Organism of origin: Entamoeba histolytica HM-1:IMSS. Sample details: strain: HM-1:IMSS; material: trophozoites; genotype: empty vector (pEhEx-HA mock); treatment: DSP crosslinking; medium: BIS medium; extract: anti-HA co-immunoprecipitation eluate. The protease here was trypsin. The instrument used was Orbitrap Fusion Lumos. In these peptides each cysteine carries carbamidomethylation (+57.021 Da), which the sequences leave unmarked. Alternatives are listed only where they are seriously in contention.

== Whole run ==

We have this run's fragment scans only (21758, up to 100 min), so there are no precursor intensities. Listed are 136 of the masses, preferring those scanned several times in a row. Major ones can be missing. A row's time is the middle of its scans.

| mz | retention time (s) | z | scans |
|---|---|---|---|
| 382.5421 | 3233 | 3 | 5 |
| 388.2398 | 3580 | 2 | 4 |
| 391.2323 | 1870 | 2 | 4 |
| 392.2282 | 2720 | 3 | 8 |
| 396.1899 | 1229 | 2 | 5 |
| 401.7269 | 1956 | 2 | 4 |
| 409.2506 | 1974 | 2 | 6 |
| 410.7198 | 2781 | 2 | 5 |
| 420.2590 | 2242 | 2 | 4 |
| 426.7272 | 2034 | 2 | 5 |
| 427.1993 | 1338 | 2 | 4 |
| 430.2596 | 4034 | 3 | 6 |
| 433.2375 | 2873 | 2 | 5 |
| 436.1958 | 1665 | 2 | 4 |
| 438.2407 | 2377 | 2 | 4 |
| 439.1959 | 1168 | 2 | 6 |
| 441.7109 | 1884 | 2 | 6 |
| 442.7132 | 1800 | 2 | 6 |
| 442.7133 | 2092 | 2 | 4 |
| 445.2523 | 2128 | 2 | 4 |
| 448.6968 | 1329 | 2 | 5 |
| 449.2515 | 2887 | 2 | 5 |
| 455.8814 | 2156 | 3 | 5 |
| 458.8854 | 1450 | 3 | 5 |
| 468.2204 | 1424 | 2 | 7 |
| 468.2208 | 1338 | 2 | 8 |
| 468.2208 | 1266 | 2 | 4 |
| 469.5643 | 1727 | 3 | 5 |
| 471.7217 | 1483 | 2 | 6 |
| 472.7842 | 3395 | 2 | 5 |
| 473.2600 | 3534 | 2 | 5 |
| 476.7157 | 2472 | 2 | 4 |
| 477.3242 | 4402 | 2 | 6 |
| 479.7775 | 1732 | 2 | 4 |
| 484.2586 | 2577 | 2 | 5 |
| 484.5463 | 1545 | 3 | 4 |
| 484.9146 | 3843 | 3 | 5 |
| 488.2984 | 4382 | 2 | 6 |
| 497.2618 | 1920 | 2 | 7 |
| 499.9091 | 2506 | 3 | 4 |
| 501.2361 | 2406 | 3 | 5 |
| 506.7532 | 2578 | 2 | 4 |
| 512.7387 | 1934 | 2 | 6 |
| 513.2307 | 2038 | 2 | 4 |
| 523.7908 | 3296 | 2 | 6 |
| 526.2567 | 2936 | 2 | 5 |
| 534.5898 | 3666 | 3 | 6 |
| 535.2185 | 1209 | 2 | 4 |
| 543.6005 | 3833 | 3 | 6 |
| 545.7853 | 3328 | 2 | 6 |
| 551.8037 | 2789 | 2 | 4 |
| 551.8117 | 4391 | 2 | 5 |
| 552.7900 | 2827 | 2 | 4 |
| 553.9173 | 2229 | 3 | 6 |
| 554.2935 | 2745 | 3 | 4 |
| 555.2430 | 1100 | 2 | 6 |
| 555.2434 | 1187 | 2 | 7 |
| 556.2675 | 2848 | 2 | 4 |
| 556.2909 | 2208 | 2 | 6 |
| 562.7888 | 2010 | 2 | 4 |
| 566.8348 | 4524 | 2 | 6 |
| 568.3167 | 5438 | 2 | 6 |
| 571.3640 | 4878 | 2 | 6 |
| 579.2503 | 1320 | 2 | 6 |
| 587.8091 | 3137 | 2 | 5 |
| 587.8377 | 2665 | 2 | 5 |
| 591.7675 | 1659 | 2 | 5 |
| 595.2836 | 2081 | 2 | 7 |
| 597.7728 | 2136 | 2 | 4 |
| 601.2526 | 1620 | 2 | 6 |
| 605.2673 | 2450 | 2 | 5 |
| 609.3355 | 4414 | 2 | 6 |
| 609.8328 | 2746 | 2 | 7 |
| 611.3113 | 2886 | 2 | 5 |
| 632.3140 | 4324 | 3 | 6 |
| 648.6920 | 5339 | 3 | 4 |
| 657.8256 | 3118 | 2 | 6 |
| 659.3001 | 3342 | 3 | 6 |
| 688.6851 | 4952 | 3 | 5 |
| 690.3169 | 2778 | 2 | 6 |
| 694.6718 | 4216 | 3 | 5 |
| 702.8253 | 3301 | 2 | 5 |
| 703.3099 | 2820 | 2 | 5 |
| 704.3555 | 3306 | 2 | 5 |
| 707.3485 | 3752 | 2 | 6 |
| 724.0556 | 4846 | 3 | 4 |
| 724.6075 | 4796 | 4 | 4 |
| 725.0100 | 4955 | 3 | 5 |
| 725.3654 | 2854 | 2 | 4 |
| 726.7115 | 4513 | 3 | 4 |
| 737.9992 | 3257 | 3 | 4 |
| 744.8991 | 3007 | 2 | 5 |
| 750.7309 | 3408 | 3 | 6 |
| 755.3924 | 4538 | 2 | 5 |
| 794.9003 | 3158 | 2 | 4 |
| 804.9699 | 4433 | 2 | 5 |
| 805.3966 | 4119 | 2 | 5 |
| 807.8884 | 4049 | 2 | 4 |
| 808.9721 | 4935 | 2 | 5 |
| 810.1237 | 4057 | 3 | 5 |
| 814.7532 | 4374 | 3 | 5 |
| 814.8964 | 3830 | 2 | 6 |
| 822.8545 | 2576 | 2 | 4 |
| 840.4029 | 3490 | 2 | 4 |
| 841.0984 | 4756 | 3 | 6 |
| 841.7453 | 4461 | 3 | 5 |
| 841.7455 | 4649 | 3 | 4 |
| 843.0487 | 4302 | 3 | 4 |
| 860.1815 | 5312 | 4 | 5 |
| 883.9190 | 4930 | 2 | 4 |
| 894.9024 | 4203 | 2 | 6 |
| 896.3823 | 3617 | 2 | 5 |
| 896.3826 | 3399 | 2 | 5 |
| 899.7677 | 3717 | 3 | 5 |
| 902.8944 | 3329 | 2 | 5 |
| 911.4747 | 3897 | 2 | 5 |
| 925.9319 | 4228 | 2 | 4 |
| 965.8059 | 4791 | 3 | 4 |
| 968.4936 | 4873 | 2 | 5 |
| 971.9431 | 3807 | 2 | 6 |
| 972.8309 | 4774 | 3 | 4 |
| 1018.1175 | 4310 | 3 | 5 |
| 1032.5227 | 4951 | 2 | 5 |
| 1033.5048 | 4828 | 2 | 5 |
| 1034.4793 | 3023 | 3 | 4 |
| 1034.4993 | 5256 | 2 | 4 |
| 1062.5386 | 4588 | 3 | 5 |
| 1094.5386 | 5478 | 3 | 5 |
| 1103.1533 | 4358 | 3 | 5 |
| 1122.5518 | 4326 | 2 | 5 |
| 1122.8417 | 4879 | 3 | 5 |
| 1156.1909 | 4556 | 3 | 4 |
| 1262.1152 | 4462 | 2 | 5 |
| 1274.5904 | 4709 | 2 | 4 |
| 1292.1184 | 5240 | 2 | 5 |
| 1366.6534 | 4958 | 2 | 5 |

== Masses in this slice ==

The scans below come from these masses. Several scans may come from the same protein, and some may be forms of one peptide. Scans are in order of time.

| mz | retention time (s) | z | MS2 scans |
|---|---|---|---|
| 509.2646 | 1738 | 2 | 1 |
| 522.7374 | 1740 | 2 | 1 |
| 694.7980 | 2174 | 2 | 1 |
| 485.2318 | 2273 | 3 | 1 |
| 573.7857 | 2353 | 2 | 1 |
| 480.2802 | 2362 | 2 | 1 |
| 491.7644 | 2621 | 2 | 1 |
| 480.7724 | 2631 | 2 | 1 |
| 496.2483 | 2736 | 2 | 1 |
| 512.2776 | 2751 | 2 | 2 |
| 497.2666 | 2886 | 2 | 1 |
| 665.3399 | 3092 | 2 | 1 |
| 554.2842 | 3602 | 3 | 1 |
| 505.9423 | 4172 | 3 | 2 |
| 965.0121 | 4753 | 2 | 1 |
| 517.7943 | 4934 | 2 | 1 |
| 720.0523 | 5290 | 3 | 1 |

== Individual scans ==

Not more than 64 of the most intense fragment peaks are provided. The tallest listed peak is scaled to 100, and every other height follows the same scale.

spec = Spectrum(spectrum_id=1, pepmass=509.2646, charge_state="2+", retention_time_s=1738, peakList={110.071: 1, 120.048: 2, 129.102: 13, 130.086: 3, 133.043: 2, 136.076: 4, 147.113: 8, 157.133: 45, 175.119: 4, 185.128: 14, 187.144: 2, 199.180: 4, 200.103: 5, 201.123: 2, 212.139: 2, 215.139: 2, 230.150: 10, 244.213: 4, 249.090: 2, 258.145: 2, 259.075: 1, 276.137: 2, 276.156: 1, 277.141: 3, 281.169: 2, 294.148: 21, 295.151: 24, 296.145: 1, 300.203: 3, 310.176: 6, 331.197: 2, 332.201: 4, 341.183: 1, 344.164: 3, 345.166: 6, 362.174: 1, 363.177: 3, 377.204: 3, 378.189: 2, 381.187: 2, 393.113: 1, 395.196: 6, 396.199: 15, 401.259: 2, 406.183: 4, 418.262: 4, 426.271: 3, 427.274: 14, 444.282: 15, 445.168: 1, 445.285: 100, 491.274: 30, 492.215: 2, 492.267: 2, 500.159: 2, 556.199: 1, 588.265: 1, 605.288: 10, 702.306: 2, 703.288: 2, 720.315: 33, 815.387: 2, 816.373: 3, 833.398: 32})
Peptide: ALIDNNTEK (prob. 99%)
Source protein: von willebrand factor type a domain containing protein (EHI_187800, B1N4G2)
Ions assigned: 129.102 [y1-H2O], 130.086 [y1-NH3], 147.113 [y1], 157.133 [a2], 185.128 [b2], 258.145 [y2-H2O], 276.156 [y2], 377.204 [y3], 445.168 [internal-DNNT], 588.265 [y5-NH3], 605.288 [y5], 702.306 [y6-H2O], 703.288 [y6-NH3], 720.315 [y6], 815.387 [y7-H2O], 816.373 [y7-NH3], 833.398 [y7]

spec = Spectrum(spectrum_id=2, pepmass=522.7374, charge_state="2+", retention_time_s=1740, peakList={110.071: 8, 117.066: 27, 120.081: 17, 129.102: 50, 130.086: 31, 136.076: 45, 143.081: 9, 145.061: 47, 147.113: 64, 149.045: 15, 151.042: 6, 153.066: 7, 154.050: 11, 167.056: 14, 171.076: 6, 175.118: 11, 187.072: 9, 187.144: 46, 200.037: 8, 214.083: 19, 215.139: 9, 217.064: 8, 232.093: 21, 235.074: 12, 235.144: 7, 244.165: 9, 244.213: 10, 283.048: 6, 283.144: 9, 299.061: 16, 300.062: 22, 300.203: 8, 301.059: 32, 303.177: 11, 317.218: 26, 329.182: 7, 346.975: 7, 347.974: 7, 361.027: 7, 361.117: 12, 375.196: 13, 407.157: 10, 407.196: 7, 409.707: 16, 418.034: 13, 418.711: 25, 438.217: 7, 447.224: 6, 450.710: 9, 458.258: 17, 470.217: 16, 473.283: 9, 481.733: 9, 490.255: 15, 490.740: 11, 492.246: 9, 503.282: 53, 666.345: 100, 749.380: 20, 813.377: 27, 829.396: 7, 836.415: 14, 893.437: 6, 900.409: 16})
Peptide: SGSM[Oxidation]YGEGIK (prob. 99%)
Source protein: von willebrand factor type a domain containing protein (EHI_187800, B1N4G2)
Ions assigned: 117.066 [a2], 129.102 [y1-H2O], 130.086 [y1-NH3], 136.076 [Y immonium], 145.061 [b2], 147.113 [y1], 187.072 [internal-GE], 214.083 [b3-H2O], 217.064 [internal-SM[Oxidation]-H2O], 232.093 [b3], 235.074 [internal-SM[Oxidation]], 317.218 [y3], 361.117 [b4-H2O], 375.196 [y7-CH4SO 2+], 407.157 [internal-YGEG], 407.196 [y7 2+], 418.711 [y8-CH4SO 2+], 450.710 [y8 2+], 470.217 [y9-H2O 2+], 490.740 [precursor-CH4SO 2+], 503.282 [y5], 666.345 [y6], 749.380 [y7-CH4SO], 813.377 [y7], 836.415 [y8-CH4SO], 893.437 [y9-CH4SO], 900.409 [y8]

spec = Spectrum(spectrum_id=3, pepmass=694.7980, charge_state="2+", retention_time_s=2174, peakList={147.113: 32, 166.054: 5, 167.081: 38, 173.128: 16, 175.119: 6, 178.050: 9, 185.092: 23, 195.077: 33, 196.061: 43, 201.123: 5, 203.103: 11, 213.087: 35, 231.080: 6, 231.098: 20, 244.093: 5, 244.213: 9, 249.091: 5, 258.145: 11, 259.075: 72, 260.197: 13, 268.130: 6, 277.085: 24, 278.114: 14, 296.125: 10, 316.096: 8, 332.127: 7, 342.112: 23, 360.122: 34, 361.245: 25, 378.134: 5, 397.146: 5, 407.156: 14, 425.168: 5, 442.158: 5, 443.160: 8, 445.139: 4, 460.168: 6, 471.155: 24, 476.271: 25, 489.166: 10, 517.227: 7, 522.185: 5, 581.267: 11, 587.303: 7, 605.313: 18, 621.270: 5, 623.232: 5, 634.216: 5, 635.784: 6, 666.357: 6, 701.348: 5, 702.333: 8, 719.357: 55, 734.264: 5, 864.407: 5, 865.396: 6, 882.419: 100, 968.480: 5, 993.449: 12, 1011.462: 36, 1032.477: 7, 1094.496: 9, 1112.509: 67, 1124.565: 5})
Peptide: EM[Oxidation]TEYNEDTLK (prob. 99%)
Source protein: von willebrand factor type a domain containing protein (EHI_187800, B1N4G2)
Ions assigned: 147.113 [y1], 203.103 [internal-TE-CO], 213.087 [b2-CH4SO], 231.098 [internal-TE], 244.093 [internal-NE], 249.091 [a2], 259.075 [b2-H2O], 260.197 [y2], 277.085 [b2], 278.114 [internal-YN], 360.122 [b3-H2O], 361.245 [y3], 378.134 [b3], 407.156 [internal-EYN], 460.168 [internal-NEDT], 476.271 [y4], 489.166 [b4-H2O], 522.185 [internal-YNED], 587.303 [y5-H2O], 605.313 [y5], 621.270 [y10-H2O 2+], 701.348 [y6-H2O], 702.333 [y6-NH3], 719.357 [y6], 864.407 [y7-H2O], 865.396 [y7-NH3], 882.419 [y7], 993.449 [y8-H2O], 1011.462 [y8], 1094.496 [y9-H2O], 1112.509 [y9]

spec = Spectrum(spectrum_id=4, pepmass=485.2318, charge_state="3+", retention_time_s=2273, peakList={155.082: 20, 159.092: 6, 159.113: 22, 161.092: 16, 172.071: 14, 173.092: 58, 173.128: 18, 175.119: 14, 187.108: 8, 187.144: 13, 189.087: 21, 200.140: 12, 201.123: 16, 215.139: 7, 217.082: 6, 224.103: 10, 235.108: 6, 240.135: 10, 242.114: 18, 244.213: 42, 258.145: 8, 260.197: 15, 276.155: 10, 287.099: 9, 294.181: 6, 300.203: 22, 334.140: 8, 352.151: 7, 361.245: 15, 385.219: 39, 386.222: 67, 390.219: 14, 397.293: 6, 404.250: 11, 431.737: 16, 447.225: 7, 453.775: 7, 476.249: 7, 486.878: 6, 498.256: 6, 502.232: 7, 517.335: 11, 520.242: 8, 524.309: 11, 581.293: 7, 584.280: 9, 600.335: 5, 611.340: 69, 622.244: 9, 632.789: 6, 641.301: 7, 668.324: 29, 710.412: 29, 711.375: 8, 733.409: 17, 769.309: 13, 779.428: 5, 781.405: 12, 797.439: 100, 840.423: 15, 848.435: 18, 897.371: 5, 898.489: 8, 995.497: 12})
Peptide: TANGDFDSELKEK (prob. 99%)
Source protein: von willebrand factor type a domain containing protein (EHI_187800, B1N4G2)
Ions assigned: 155.082 [b2-H2O], 173.092 [b2], 258.145 [y2-H2O], 276.155 [y2], 404.250 [y3], 498.256 [y8 2+], 517.335 [y4], 584.280 [y10 2+], 632.789 [y11-NH3 2+], 641.301 [y11 2+], 733.409 [y6], 848.435 [y7], 995.497 [y8]
Probably co-isolated: ATSVSYTIK, charge 2, m/z 485.27; its peaks: 260.197 [y2], 361.245 [y3], 524.309 [y4], 611.340 [y5], 710.412 [y6], 797.439 [y7], 898.489 [y8]

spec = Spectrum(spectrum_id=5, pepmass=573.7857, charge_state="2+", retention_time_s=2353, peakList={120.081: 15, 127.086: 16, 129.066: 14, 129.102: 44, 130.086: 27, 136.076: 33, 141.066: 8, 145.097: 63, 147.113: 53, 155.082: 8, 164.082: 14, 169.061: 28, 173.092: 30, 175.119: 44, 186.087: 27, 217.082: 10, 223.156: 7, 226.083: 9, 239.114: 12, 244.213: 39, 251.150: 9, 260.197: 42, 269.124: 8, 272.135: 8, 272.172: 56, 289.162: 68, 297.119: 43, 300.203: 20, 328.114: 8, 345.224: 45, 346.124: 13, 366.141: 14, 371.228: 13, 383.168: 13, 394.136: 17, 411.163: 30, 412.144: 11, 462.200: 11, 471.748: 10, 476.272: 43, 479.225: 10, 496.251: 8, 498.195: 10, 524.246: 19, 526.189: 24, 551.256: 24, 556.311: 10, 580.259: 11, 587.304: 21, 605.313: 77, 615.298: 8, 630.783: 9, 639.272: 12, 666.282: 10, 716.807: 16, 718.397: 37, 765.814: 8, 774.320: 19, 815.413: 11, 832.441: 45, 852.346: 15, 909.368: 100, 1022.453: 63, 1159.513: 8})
Peptide: EGQNIESEIK (prob. 99%)
Source protein: von willebrand factor type a domain containing protein (EHI_187800, B1N4G2)
Ions assigned: 129.102 [y1-H2O], 130.086 [y1-NH3], 147.113 [y1], 169.061 [b2-H2O], 260.197 [y2], 297.119 [b3-H2O], 328.114 [internal-ESE-H2O], 346.124 [internal-ESE], 371.228 [y3-H2O], 411.163 [b4-H2O], 412.144 [b4-NH3], 471.748 [y8-H2O 2+], 476.272 [y4], 524.246 [b5-H2O], 587.304 [y5-H2O], 605.313 [y5], 718.397 [y6], 815.413 [y7-NH3], 832.441 [y7]

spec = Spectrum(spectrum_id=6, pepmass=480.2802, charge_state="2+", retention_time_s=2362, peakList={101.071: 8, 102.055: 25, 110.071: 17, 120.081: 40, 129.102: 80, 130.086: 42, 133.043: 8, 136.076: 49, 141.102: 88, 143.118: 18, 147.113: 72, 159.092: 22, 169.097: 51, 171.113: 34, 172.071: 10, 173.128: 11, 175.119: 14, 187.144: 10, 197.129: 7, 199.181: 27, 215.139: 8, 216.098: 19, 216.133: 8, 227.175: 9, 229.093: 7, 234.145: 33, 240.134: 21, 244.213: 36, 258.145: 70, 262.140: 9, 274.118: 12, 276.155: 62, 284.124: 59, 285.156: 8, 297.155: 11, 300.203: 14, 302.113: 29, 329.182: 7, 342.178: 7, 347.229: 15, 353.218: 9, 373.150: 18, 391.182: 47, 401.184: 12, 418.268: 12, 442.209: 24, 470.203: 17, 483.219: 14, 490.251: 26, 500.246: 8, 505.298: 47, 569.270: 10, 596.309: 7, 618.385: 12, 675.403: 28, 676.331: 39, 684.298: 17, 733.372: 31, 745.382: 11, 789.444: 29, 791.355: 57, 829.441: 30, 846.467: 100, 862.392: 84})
Peptide: IGNGISAISK (prob. 99%)
Source protein: von willebrand factor type a domain containing protein (EHI_187800, B1N4G2)
Ions assigned: 129.102 [y1-H2O], 130.086 [y1-NH3], 143.118 [a2], 147.113 [y1], 171.113 [b2], 216.133 [y2-H2O], 229.093 [internal-GNG], 234.145 [y2], 240.134 [internal-GIS-H2O], 258.145 [internal-GIS], 285.156 [b3], 329.182 [internal-GISA], 342.178 [b4], 347.229 [y3], 418.268 [y4], 505.298 [y5], 596.309 [b7-NH3], 618.385 [y6], 675.403 [y7], 789.444 [y8], 829.441 [y9-NH3], 846.467 [y9]

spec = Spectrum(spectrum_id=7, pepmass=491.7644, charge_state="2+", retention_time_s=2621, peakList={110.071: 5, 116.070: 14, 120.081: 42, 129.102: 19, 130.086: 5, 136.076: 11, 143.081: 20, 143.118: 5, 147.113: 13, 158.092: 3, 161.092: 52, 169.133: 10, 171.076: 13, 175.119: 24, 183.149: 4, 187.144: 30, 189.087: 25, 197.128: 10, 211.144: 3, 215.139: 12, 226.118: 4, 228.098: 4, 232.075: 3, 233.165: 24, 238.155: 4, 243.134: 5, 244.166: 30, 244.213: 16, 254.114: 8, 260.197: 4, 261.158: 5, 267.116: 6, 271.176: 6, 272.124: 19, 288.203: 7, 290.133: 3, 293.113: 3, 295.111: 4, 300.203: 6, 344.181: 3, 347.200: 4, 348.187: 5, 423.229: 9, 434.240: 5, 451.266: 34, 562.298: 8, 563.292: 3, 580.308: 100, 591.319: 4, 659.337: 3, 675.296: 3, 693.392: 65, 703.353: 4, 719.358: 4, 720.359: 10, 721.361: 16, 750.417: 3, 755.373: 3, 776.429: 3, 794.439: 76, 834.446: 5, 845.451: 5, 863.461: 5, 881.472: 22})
Peptide: TSTIEYIR (prob. 99%)
Source protein: von willebrand factor type a domain containing protein (EHI_187800, B1N4G2)
Ions assigned: 136.076 [Y immonium], 158.092 [y1-NH3], 161.092 [a2], 171.076 [b2-H2O], 175.119 [y1], 187.144 [internal-TI-CO], 189.087 [b2], 197.128 [internal-TI-H2O], 215.139 [internal-TI], 243.134 [internal-IE], 271.176 [y2-NH3], 272.124 [b3-H2O], 288.203 [y2], 290.133 [b3], 293.113 [internal-EY], 344.181 [internal-TIE], 347.200 [y5 2+], 434.240 [y3-NH3], 451.266 [y3], 562.298 [y4-H2O], 580.308 [y4], 693.392 [y5], 776.429 [y6-H2O], 794.439 [y6], 863.461 [y7-H2O], 881.472 [y7]

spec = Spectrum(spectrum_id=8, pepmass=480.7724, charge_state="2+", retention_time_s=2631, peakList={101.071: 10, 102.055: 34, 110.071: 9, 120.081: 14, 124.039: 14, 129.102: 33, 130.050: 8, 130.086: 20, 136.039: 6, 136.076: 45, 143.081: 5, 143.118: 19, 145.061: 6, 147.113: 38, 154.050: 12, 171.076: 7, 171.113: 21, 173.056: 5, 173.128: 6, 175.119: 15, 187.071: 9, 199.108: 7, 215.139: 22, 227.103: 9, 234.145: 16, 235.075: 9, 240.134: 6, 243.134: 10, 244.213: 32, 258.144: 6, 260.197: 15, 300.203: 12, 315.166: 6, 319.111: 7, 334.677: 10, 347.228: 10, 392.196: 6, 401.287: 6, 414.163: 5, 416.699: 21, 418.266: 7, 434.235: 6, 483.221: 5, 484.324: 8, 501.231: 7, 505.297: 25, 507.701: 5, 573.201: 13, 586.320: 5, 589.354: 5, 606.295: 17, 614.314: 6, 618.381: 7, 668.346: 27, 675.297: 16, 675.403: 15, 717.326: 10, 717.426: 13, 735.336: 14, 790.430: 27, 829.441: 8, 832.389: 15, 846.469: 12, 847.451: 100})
Relative to scan 6, the neutral mass is about 0.98 Da heavier. The peaks in common include scan 6's b2, y1, y2, y3, y4, y5, y6 and y7. Moved by the same mass: scan 6's y8 to 790.430, y9 to 847.451.
Peptide: IGN[Deamidated]GISAISK (prob. 99%)
Source protein: von willebrand factor type a domain containing protein (EHI_187800, B1N4G2)
Ions assigned: 129.102 [y1-H2O], 130.086 [y1-NH3], 143.118 [a2], 147.113 [y1], 171.113 [b2], 234.145 [y2], 258.144 [a3], 347.228 [y3], 418.266 [y4], 505.297 [y5], 586.320 [a7], 614.314 [b7], 618.381 [y6], 675.403 [y7], 790.430 [y8], 829.441 [y9-H2O], 847.451 [y9]

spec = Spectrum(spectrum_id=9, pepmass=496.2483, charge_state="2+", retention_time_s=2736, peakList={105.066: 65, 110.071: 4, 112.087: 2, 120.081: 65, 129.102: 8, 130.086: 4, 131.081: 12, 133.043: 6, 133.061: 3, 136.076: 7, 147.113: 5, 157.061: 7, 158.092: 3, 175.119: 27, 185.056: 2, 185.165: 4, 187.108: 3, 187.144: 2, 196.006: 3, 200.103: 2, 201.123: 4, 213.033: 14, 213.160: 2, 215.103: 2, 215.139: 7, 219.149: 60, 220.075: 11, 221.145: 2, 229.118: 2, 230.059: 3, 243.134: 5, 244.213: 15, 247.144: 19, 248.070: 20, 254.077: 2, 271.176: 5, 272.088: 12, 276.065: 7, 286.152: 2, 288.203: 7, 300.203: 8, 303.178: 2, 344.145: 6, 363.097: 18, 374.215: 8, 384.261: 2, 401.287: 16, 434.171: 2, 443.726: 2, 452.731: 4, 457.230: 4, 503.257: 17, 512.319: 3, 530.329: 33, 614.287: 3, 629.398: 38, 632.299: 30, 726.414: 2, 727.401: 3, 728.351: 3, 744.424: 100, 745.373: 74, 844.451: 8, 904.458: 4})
Peptide: SCDVELIR (prob. 99%)
Source protein: von willebrand factor type a domain containing protein (EHI_187800, B1N4G2)
Ions assigned: 112.087 [R-NH3 immonium], 133.043 [C(cam) immonium], 158.092 [y1-NH3], 175.119 [y1], 220.075 [a2], 230.059 [b2-H2O], 248.070 [b2], 271.176 [y2-NH3], 288.203 [y2], 344.145 [internal-DVE], 363.097 [b3], 384.261 [y3-NH3], 401.287 [y3], 443.726 [y7-H2O 2+], 452.731 [y7 2+], 457.230 [internal-DVEL], 512.319 [y4-H2O], 530.329 [y4], 629.398 [y5], 726.414 [y6-H2O], 727.401 [y6-NH3], 744.424 [y6], 904.458 [y7]
Probably co-isolated: FVLEEAQR, charge 2, m/z 496.26; its peaks: 247.144 [b2], 303.178 [y2], 374.215 [y3], 503.257 [y4], 632.299 [y5], 844.451 [y7]

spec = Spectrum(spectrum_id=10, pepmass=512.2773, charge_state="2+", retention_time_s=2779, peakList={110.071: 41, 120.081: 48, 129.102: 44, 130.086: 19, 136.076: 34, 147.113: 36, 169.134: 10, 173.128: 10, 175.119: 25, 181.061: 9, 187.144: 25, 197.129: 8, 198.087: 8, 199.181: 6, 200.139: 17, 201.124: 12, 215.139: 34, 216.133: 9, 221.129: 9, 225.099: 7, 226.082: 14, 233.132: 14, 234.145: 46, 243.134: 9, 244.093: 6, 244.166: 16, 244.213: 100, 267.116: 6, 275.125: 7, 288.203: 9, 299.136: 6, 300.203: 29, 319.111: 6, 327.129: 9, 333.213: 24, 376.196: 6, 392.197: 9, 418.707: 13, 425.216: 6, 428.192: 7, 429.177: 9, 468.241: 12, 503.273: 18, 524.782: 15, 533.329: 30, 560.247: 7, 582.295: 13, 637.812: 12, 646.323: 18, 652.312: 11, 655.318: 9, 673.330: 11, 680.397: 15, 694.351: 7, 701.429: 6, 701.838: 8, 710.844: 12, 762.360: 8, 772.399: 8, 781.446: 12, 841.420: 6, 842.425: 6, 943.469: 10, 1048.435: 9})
Peptide: QNTFSIVSK (prob. 99%)
Source protein: Actin binding protein, putative (EHI_103450, C4LVI9)
Ions assigned: 120.081 [F immonium], 129.102 [y1-H2O], 130.086 [y1-NH3], 147.113 [y1], 215.139 [y4-NH3 2+], 216.133 [y2-H2O], 225.099 [b2-H2O], 226.082 [b2-NH3], 234.145 [y2], 327.129 [b3-NH3], 333.213 [y3], 503.273 [precursor-H2O 2+], 533.329 [y5], 560.247 [b5-H2O], 673.330 [b6-H2O], 680.397 [y6], 772.399 [b7-H2O], 781.446 [y7]

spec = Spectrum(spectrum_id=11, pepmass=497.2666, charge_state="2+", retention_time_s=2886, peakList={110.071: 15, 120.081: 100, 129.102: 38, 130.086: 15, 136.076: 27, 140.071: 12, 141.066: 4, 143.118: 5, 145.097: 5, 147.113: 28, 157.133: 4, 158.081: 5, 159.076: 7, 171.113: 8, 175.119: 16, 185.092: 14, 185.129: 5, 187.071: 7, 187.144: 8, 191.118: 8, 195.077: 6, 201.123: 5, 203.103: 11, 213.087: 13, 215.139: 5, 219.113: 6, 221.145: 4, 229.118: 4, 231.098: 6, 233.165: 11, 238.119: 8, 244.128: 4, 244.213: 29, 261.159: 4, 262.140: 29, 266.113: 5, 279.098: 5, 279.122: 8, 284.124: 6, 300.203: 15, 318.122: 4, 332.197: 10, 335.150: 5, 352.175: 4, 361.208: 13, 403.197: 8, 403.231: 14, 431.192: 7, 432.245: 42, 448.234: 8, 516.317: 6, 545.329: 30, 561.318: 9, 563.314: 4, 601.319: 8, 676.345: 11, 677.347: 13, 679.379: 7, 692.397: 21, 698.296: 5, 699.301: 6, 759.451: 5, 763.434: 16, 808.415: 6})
Peptide: ETAFIAVDK (prob. 99%)
Source protein: von willebrand factor type a domain containing protein (EHI_187800, B1N4G2)
Ions assigned: 120.081 [F immonium], 129.102 [y1-H2O], 130.086 [y1-NH3], 143.118 [internal-AV-CO], 147.113 [y1], 157.133 [internal-IA-CO], 171.113 [internal-AV], 185.129 [internal-IA], 191.118 [internal-AF-CO], 203.103 [a2], 213.087 [b2-H2O], 219.113 [internal-AF], 231.098 [b2], 233.165 [internal-FI-CO], 244.128 [y2-H2O], 261.159 [internal-FI], 262.140 [y2], 284.124 [b3-H2O], 332.197 [internal-AFI], 361.208 [y3], 403.231 [internal-AFIA], 431.192 [b4-H2O], 432.245 [y4], 545.329 [y5], 692.397 [y6], 763.434 [y7]
Probably co-isolated: FNHANNIDLICR, charge 3, m/z 496.25; its peaks: 175.119 [y1], 335.150 [y2], 448.234 [y3], 561.318 [y4], 676.345 [y5], 698.296 [b6]

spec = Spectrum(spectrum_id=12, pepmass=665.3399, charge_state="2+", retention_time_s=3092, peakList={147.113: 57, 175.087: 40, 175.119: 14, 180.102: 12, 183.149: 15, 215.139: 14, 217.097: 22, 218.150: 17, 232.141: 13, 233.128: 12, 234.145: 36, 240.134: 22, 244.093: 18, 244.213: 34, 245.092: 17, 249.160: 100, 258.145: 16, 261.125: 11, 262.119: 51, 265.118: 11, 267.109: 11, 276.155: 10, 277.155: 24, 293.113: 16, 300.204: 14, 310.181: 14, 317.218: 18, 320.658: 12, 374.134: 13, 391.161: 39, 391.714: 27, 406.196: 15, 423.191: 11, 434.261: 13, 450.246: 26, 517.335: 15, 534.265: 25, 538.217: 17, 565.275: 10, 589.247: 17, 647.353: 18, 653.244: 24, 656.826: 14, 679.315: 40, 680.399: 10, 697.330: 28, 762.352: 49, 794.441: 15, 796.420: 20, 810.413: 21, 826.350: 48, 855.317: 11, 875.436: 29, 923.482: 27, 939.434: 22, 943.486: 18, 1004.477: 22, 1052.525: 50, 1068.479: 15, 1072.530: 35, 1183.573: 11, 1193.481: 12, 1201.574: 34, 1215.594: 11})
Peptide: KEEFTNFSLSK (prob. 95%)
Source protein: Actin binding protein, putative (EHI_103450, C4LVI9)
Ions assigned: 147.113 [y1], 234.145 [y2], 240.134 [b2-H2O], 258.145 [b2], 434.261 [y4], 656.826 [precursor-NH3 2+], 796.420 [y7], 943.486 [y8], 1072.530 [y9], 1183.573 [b10], 1201.574 [y10]
Probably co-isolated: FNEIM[Oxidation]NDFAGR, charge 2, m/z 665.30; its peaks: 175.119 [y1], 232.141 [y2], 262.119 [b2], 391.161 [b3], 450.246 [y4], 565.275 [y5], 679.315 [y6], 826.350 [y7], 939.434 [y8], 1068.479 [y9]

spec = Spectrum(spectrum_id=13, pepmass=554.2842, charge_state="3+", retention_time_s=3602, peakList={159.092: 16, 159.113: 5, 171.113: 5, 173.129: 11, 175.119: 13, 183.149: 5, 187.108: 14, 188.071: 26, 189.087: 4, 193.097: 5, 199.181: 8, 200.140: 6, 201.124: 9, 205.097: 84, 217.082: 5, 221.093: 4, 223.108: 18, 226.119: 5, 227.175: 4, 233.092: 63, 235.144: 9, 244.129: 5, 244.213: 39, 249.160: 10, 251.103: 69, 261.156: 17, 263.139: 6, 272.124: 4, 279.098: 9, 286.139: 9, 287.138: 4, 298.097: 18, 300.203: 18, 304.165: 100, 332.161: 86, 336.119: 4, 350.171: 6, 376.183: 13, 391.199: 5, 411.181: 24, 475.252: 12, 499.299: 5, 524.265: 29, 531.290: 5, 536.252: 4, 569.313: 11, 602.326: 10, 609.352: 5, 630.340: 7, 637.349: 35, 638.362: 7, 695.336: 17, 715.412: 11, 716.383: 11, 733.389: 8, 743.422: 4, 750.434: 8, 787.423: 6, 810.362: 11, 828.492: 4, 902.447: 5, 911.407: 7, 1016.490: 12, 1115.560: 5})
Peptide: CHIILLTDGYVDNK (prob. 99%)
Source protein: von willebrand factor type a domain containing protein (EHI_187800, B1N4G2)
Ions assigned: 244.129 [y2-NH3], 261.156 [y2], 298.097 [b2], 376.183 [y3], 411.181 [b3], 475.252 [y4], 524.265 [b4], 609.352 [a5], 637.349 [b5], 695.336 [y6], 750.434 [b6], 810.362 [y7], 911.407 [y8]
Probably co-isolated: LGDVYVNDAFGTVHR, charge 3, m/z 554.95; its peaks: 171.113 [b2], 175.119 [y1], 286.139 [b3], 569.313 [y5], 716.383 [y6], 787.423 [y7], 902.447 [y8], 1016.490 [y9], 1115.560 [y10]

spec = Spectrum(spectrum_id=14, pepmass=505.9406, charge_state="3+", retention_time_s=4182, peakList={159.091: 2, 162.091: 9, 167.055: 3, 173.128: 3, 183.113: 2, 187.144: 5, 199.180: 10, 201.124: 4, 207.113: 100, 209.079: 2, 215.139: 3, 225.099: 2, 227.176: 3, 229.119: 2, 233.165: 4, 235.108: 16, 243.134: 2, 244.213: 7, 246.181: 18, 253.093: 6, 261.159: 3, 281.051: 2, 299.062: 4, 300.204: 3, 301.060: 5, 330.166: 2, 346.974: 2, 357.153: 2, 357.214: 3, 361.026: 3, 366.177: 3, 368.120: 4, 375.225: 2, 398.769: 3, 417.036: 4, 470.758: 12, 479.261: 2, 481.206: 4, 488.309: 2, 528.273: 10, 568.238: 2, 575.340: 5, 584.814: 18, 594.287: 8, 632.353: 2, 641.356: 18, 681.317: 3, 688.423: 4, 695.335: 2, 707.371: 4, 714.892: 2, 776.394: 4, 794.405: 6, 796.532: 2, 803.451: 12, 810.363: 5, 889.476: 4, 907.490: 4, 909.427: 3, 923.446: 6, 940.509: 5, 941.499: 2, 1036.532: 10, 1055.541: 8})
Peptide: SFLLDHDLSLEVK (prob. 99%)
Source protein: Actin binding protein, putative (EHI_103450, C4LVI9)
Ions assigned: 173.128 [internal-LS-CO], 183.113 [internal-LS-H2O], 199.180 [internal-LL-CO], 201.124 [internal-LS], 207.113 [a2], 215.139 [internal-LE-CO], 225.099 [internal-DH-CO], 227.176 [internal-LL], 229.119 [internal-LD], 233.165 [internal-FL-CO], 235.108 [b2], 243.134 [internal-LE], 246.181 [y2], 253.093 [internal-DH], 261.159 [internal-FL], 330.166 [internal-SLE], 357.214 [y3-H2O], 366.177 [internal-LDH], 368.120 [internal-DHD], 375.225 [y3], 470.758 [y8 2+], 479.261 [internal-LLDH], 481.206 [internal-LDHD], 488.309 [y4], 528.273 [y9 2+], 575.340 [y5], 584.814 [y10 2+], 632.353 [y11-H2O 2+], 641.356 [y11 2+], 688.423 [y6], 714.892 [y12 2+], 803.451 [y7], 940.509 [y8], 1055.541 [y9]

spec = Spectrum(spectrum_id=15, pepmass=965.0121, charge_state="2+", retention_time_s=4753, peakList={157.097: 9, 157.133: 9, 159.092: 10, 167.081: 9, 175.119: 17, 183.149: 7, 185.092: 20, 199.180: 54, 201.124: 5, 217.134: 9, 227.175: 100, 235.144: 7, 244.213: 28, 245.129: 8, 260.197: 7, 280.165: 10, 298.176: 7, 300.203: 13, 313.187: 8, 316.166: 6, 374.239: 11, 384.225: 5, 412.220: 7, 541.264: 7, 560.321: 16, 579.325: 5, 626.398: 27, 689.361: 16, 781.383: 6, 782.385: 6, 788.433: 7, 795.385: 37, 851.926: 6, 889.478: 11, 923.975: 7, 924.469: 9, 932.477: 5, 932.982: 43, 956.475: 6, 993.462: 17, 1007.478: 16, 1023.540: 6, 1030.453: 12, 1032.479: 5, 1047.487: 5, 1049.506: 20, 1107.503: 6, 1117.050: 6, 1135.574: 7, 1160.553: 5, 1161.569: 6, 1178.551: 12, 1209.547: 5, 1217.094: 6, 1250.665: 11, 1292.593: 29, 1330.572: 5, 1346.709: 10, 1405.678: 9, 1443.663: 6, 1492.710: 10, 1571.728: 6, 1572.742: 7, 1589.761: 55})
Peptide: ILIPSINECTVEWNIK (prob. 99%)
Source protein: von willebrand factor type a domain containing protein (EHI_187800, B1N4G2)
Ions assigned: 157.097 [internal-PS-CO], 159.092 [W immonium], 167.081 [internal-PS-H2O], 185.092 [internal-PS], 199.180 [a2], 201.124 [internal-SI], 227.175 [b2], 260.197 [y2], 280.165 [internal-IPS-H2O], 298.176 [internal-IPS], 374.239 [y3], 412.220 [internal-PSIN], 541.264 [internal-PSINE], 560.321 [y4], 689.361 [y5], 788.433 [y6], 795.385 [y13 2+], 851.926 [y14 2+], 889.478 [y7], 1032.479 [y8-NH3], 1049.506 [y8], 1178.551 [y9], 1292.593 [y10], 1405.678 [y11], 1492.710 [y12], 1572.742 [y13-NH3], 1589.761 [y13]
Probably co-isolated: AFPFAEGLAEDIEAGEIKPDTDFKER, charge 3, m/z 965.81; its peaks: 175.119 [y1], 316.166 [b3], 579.325 [y4], 1007.478 [y8], 1135.574 [y9]

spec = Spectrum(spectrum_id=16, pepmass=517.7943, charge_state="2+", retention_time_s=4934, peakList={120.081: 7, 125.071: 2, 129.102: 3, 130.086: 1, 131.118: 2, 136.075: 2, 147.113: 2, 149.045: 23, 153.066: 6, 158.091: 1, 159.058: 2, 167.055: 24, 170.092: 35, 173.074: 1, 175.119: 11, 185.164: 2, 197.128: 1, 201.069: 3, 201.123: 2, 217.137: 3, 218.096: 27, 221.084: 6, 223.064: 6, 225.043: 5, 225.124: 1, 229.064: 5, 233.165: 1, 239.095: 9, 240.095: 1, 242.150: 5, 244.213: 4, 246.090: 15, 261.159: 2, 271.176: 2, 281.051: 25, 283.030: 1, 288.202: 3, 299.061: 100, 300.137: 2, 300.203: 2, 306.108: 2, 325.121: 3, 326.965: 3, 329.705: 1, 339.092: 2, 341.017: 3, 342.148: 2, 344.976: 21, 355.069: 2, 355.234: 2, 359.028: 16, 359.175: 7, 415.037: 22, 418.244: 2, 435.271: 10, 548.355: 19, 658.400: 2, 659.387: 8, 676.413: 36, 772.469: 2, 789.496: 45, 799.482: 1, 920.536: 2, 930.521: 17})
Peptide: NMLQLFLR (prob. 99%)
Source protein: von willebrand factor type a domain containing protein (EHI_187800, B1N4G2)
Ions assigned: 120.081 [F immonium], 158.091 [y1-NH3], 175.119 [y1], 218.096 [a2], 229.064 [b2-NH3], 246.090 [b2], 271.176 [y2-NH3], 288.202 [y2], 342.148 [b3-NH3], 355.234 [internal-LQL], 359.175 [b3], 418.244 [y3-NH3], 435.271 [y3], 548.355 [y4], 659.387 [y5-NH3], 676.413 [y5], 772.469 [y6-NH3], 789.496 [y6], 920.536 [y7]

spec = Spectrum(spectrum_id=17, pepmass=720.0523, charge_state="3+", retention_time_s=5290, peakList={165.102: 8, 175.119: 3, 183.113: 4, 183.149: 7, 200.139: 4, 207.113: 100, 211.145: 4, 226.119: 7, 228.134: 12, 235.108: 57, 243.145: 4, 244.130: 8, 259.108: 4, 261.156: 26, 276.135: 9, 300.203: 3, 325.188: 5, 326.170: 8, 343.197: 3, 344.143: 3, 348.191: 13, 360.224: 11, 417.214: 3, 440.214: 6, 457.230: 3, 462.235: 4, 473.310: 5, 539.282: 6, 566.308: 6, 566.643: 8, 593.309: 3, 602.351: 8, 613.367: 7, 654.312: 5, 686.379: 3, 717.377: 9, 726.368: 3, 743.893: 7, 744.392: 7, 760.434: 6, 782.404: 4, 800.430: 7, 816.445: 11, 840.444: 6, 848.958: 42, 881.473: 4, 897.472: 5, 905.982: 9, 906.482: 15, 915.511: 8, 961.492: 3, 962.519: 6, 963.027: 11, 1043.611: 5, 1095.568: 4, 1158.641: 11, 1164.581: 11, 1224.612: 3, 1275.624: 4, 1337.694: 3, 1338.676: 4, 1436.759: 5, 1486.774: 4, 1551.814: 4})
Peptide: SFLNPLDNVDKVVDEIVNK (prob. 99%)
Source protein: Uncharacterized protein (EHI_150120, C4M215)
Ions assigned: 183.149 [internal-PL-CO], 200.139 [internal-LN-CO], 207.113 [a2], 211.145 [internal-PL], 228.134 [internal-LN], 235.108 [b2], 243.145 [y2-H2O], 244.130 [y2-NH3], 261.156 [y2], 325.188 [internal-LNP], 326.170 [internal-PLD], 343.197 [y3-NH3], 344.143 [internal-VDE], 348.191 [b3], 360.224 [y3], 440.214 [internal-NPLD], 457.230 [internal-VDEI], 462.235 [b4], 473.310 [y4], 539.282 [internal-PLDNV], 602.351 [y5], 654.312 [internal-PLDNVD], 686.379 [y12 2+], 717.377 [y6], 743.893 [y13 2+], 744.392 [y13 2+ isotope], 800.430 [y14 2+], 816.445 [y7], 840.444 [y15-NH3 2+], 848.958 [y15 2+], 897.472 [y16-NH3 2+], 905.982 [y16 2+], 906.482 [y16 2+ isotope], 915.511 [y8], 962.519 [y17 2+], 963.027 [y17 2+ isotope], 1043.611 [y9], 1158.641 [y10], 1486.774 [y13]

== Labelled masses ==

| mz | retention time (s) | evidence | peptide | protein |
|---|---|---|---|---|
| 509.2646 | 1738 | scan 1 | ALIDNNTEK | von willebrand factor type a domain containing protein (B1N4G2) |
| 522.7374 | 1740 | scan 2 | SGSM[Oxidation]YGEGIK | von willebrand factor type a domain containing protein (B1N4G2) |
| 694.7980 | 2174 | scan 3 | EM[Oxidation]TEYNEDTLK | von willebrand factor type a domain containing protein (B1N4G2) |
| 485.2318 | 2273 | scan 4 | TANGDFDSELKEK | von willebrand factor type a domain containing protein (B1N4G2) |
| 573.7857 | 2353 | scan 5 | EGQNIESEIK | von willebrand factor type a domain containing protein (B1N4G2) |
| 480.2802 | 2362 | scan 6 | IGNGISAISK | von willebrand factor type a domain containing protein (B1N4G2) |
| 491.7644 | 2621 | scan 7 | TSTIEYIR | von willebrand factor type a domain containing protein (B1N4G2) |
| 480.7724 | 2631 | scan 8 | IGN[Deamidated]GISAISK | von willebrand factor type a domain containing protein (B1N4G2) |
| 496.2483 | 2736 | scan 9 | SCDVELIR | von willebrand factor type a domain containing protein (B1N4G2) |
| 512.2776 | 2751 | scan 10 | QNTFSIVSK | Actin binding protein, putative (C4LVI9) |
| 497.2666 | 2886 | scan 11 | ETAFIAVDK | von willebrand factor type a domain containing protein (B1N4G2) |
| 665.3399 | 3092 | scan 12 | KEEFTNFSLSK | Actin binding protein, putative (C4LVI9) |
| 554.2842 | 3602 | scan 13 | CHIILLTDGYVDNK | von willebrand factor type a domain containing protein (B1N4G2) |
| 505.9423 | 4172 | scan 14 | SFLLDHDLSLEVK | Actin binding protein, putative (C4LVI9) |
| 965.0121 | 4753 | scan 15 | ILIPSINECTVEWNIK | von willebrand factor type a domain containing protein (B1N4G2) |
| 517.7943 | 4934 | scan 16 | NMLQLFLR | von willebrand factor type a domain containing protein (B1N4G2) |
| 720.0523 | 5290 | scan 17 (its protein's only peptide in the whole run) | SFLNPLDNVDKVVDEIVNK | Uncharacterized protein (C4M215) (rests on one peptide) |

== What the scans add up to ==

- Scans 1, 2, 3, 4, 5, 6, 7, 8, 9, 11, 13, 15 and 16: 12 peptides of von willebrand factor type a domain containing protein (EHI_187800, B1N4G2). These scans cover residues 67-79, 221-230, 234-241, 264-274, 298-328, 344-351, 356-365, 381-396, 423-432 and 490-498 of its 508 residues.
- Scans 10, 12 and 14: 3 peptides of Actin binding protein, putative (EHI_103450, C4LVI9). These scans cover residues 6-16, 29-41 and 65-73 of its 383 residues.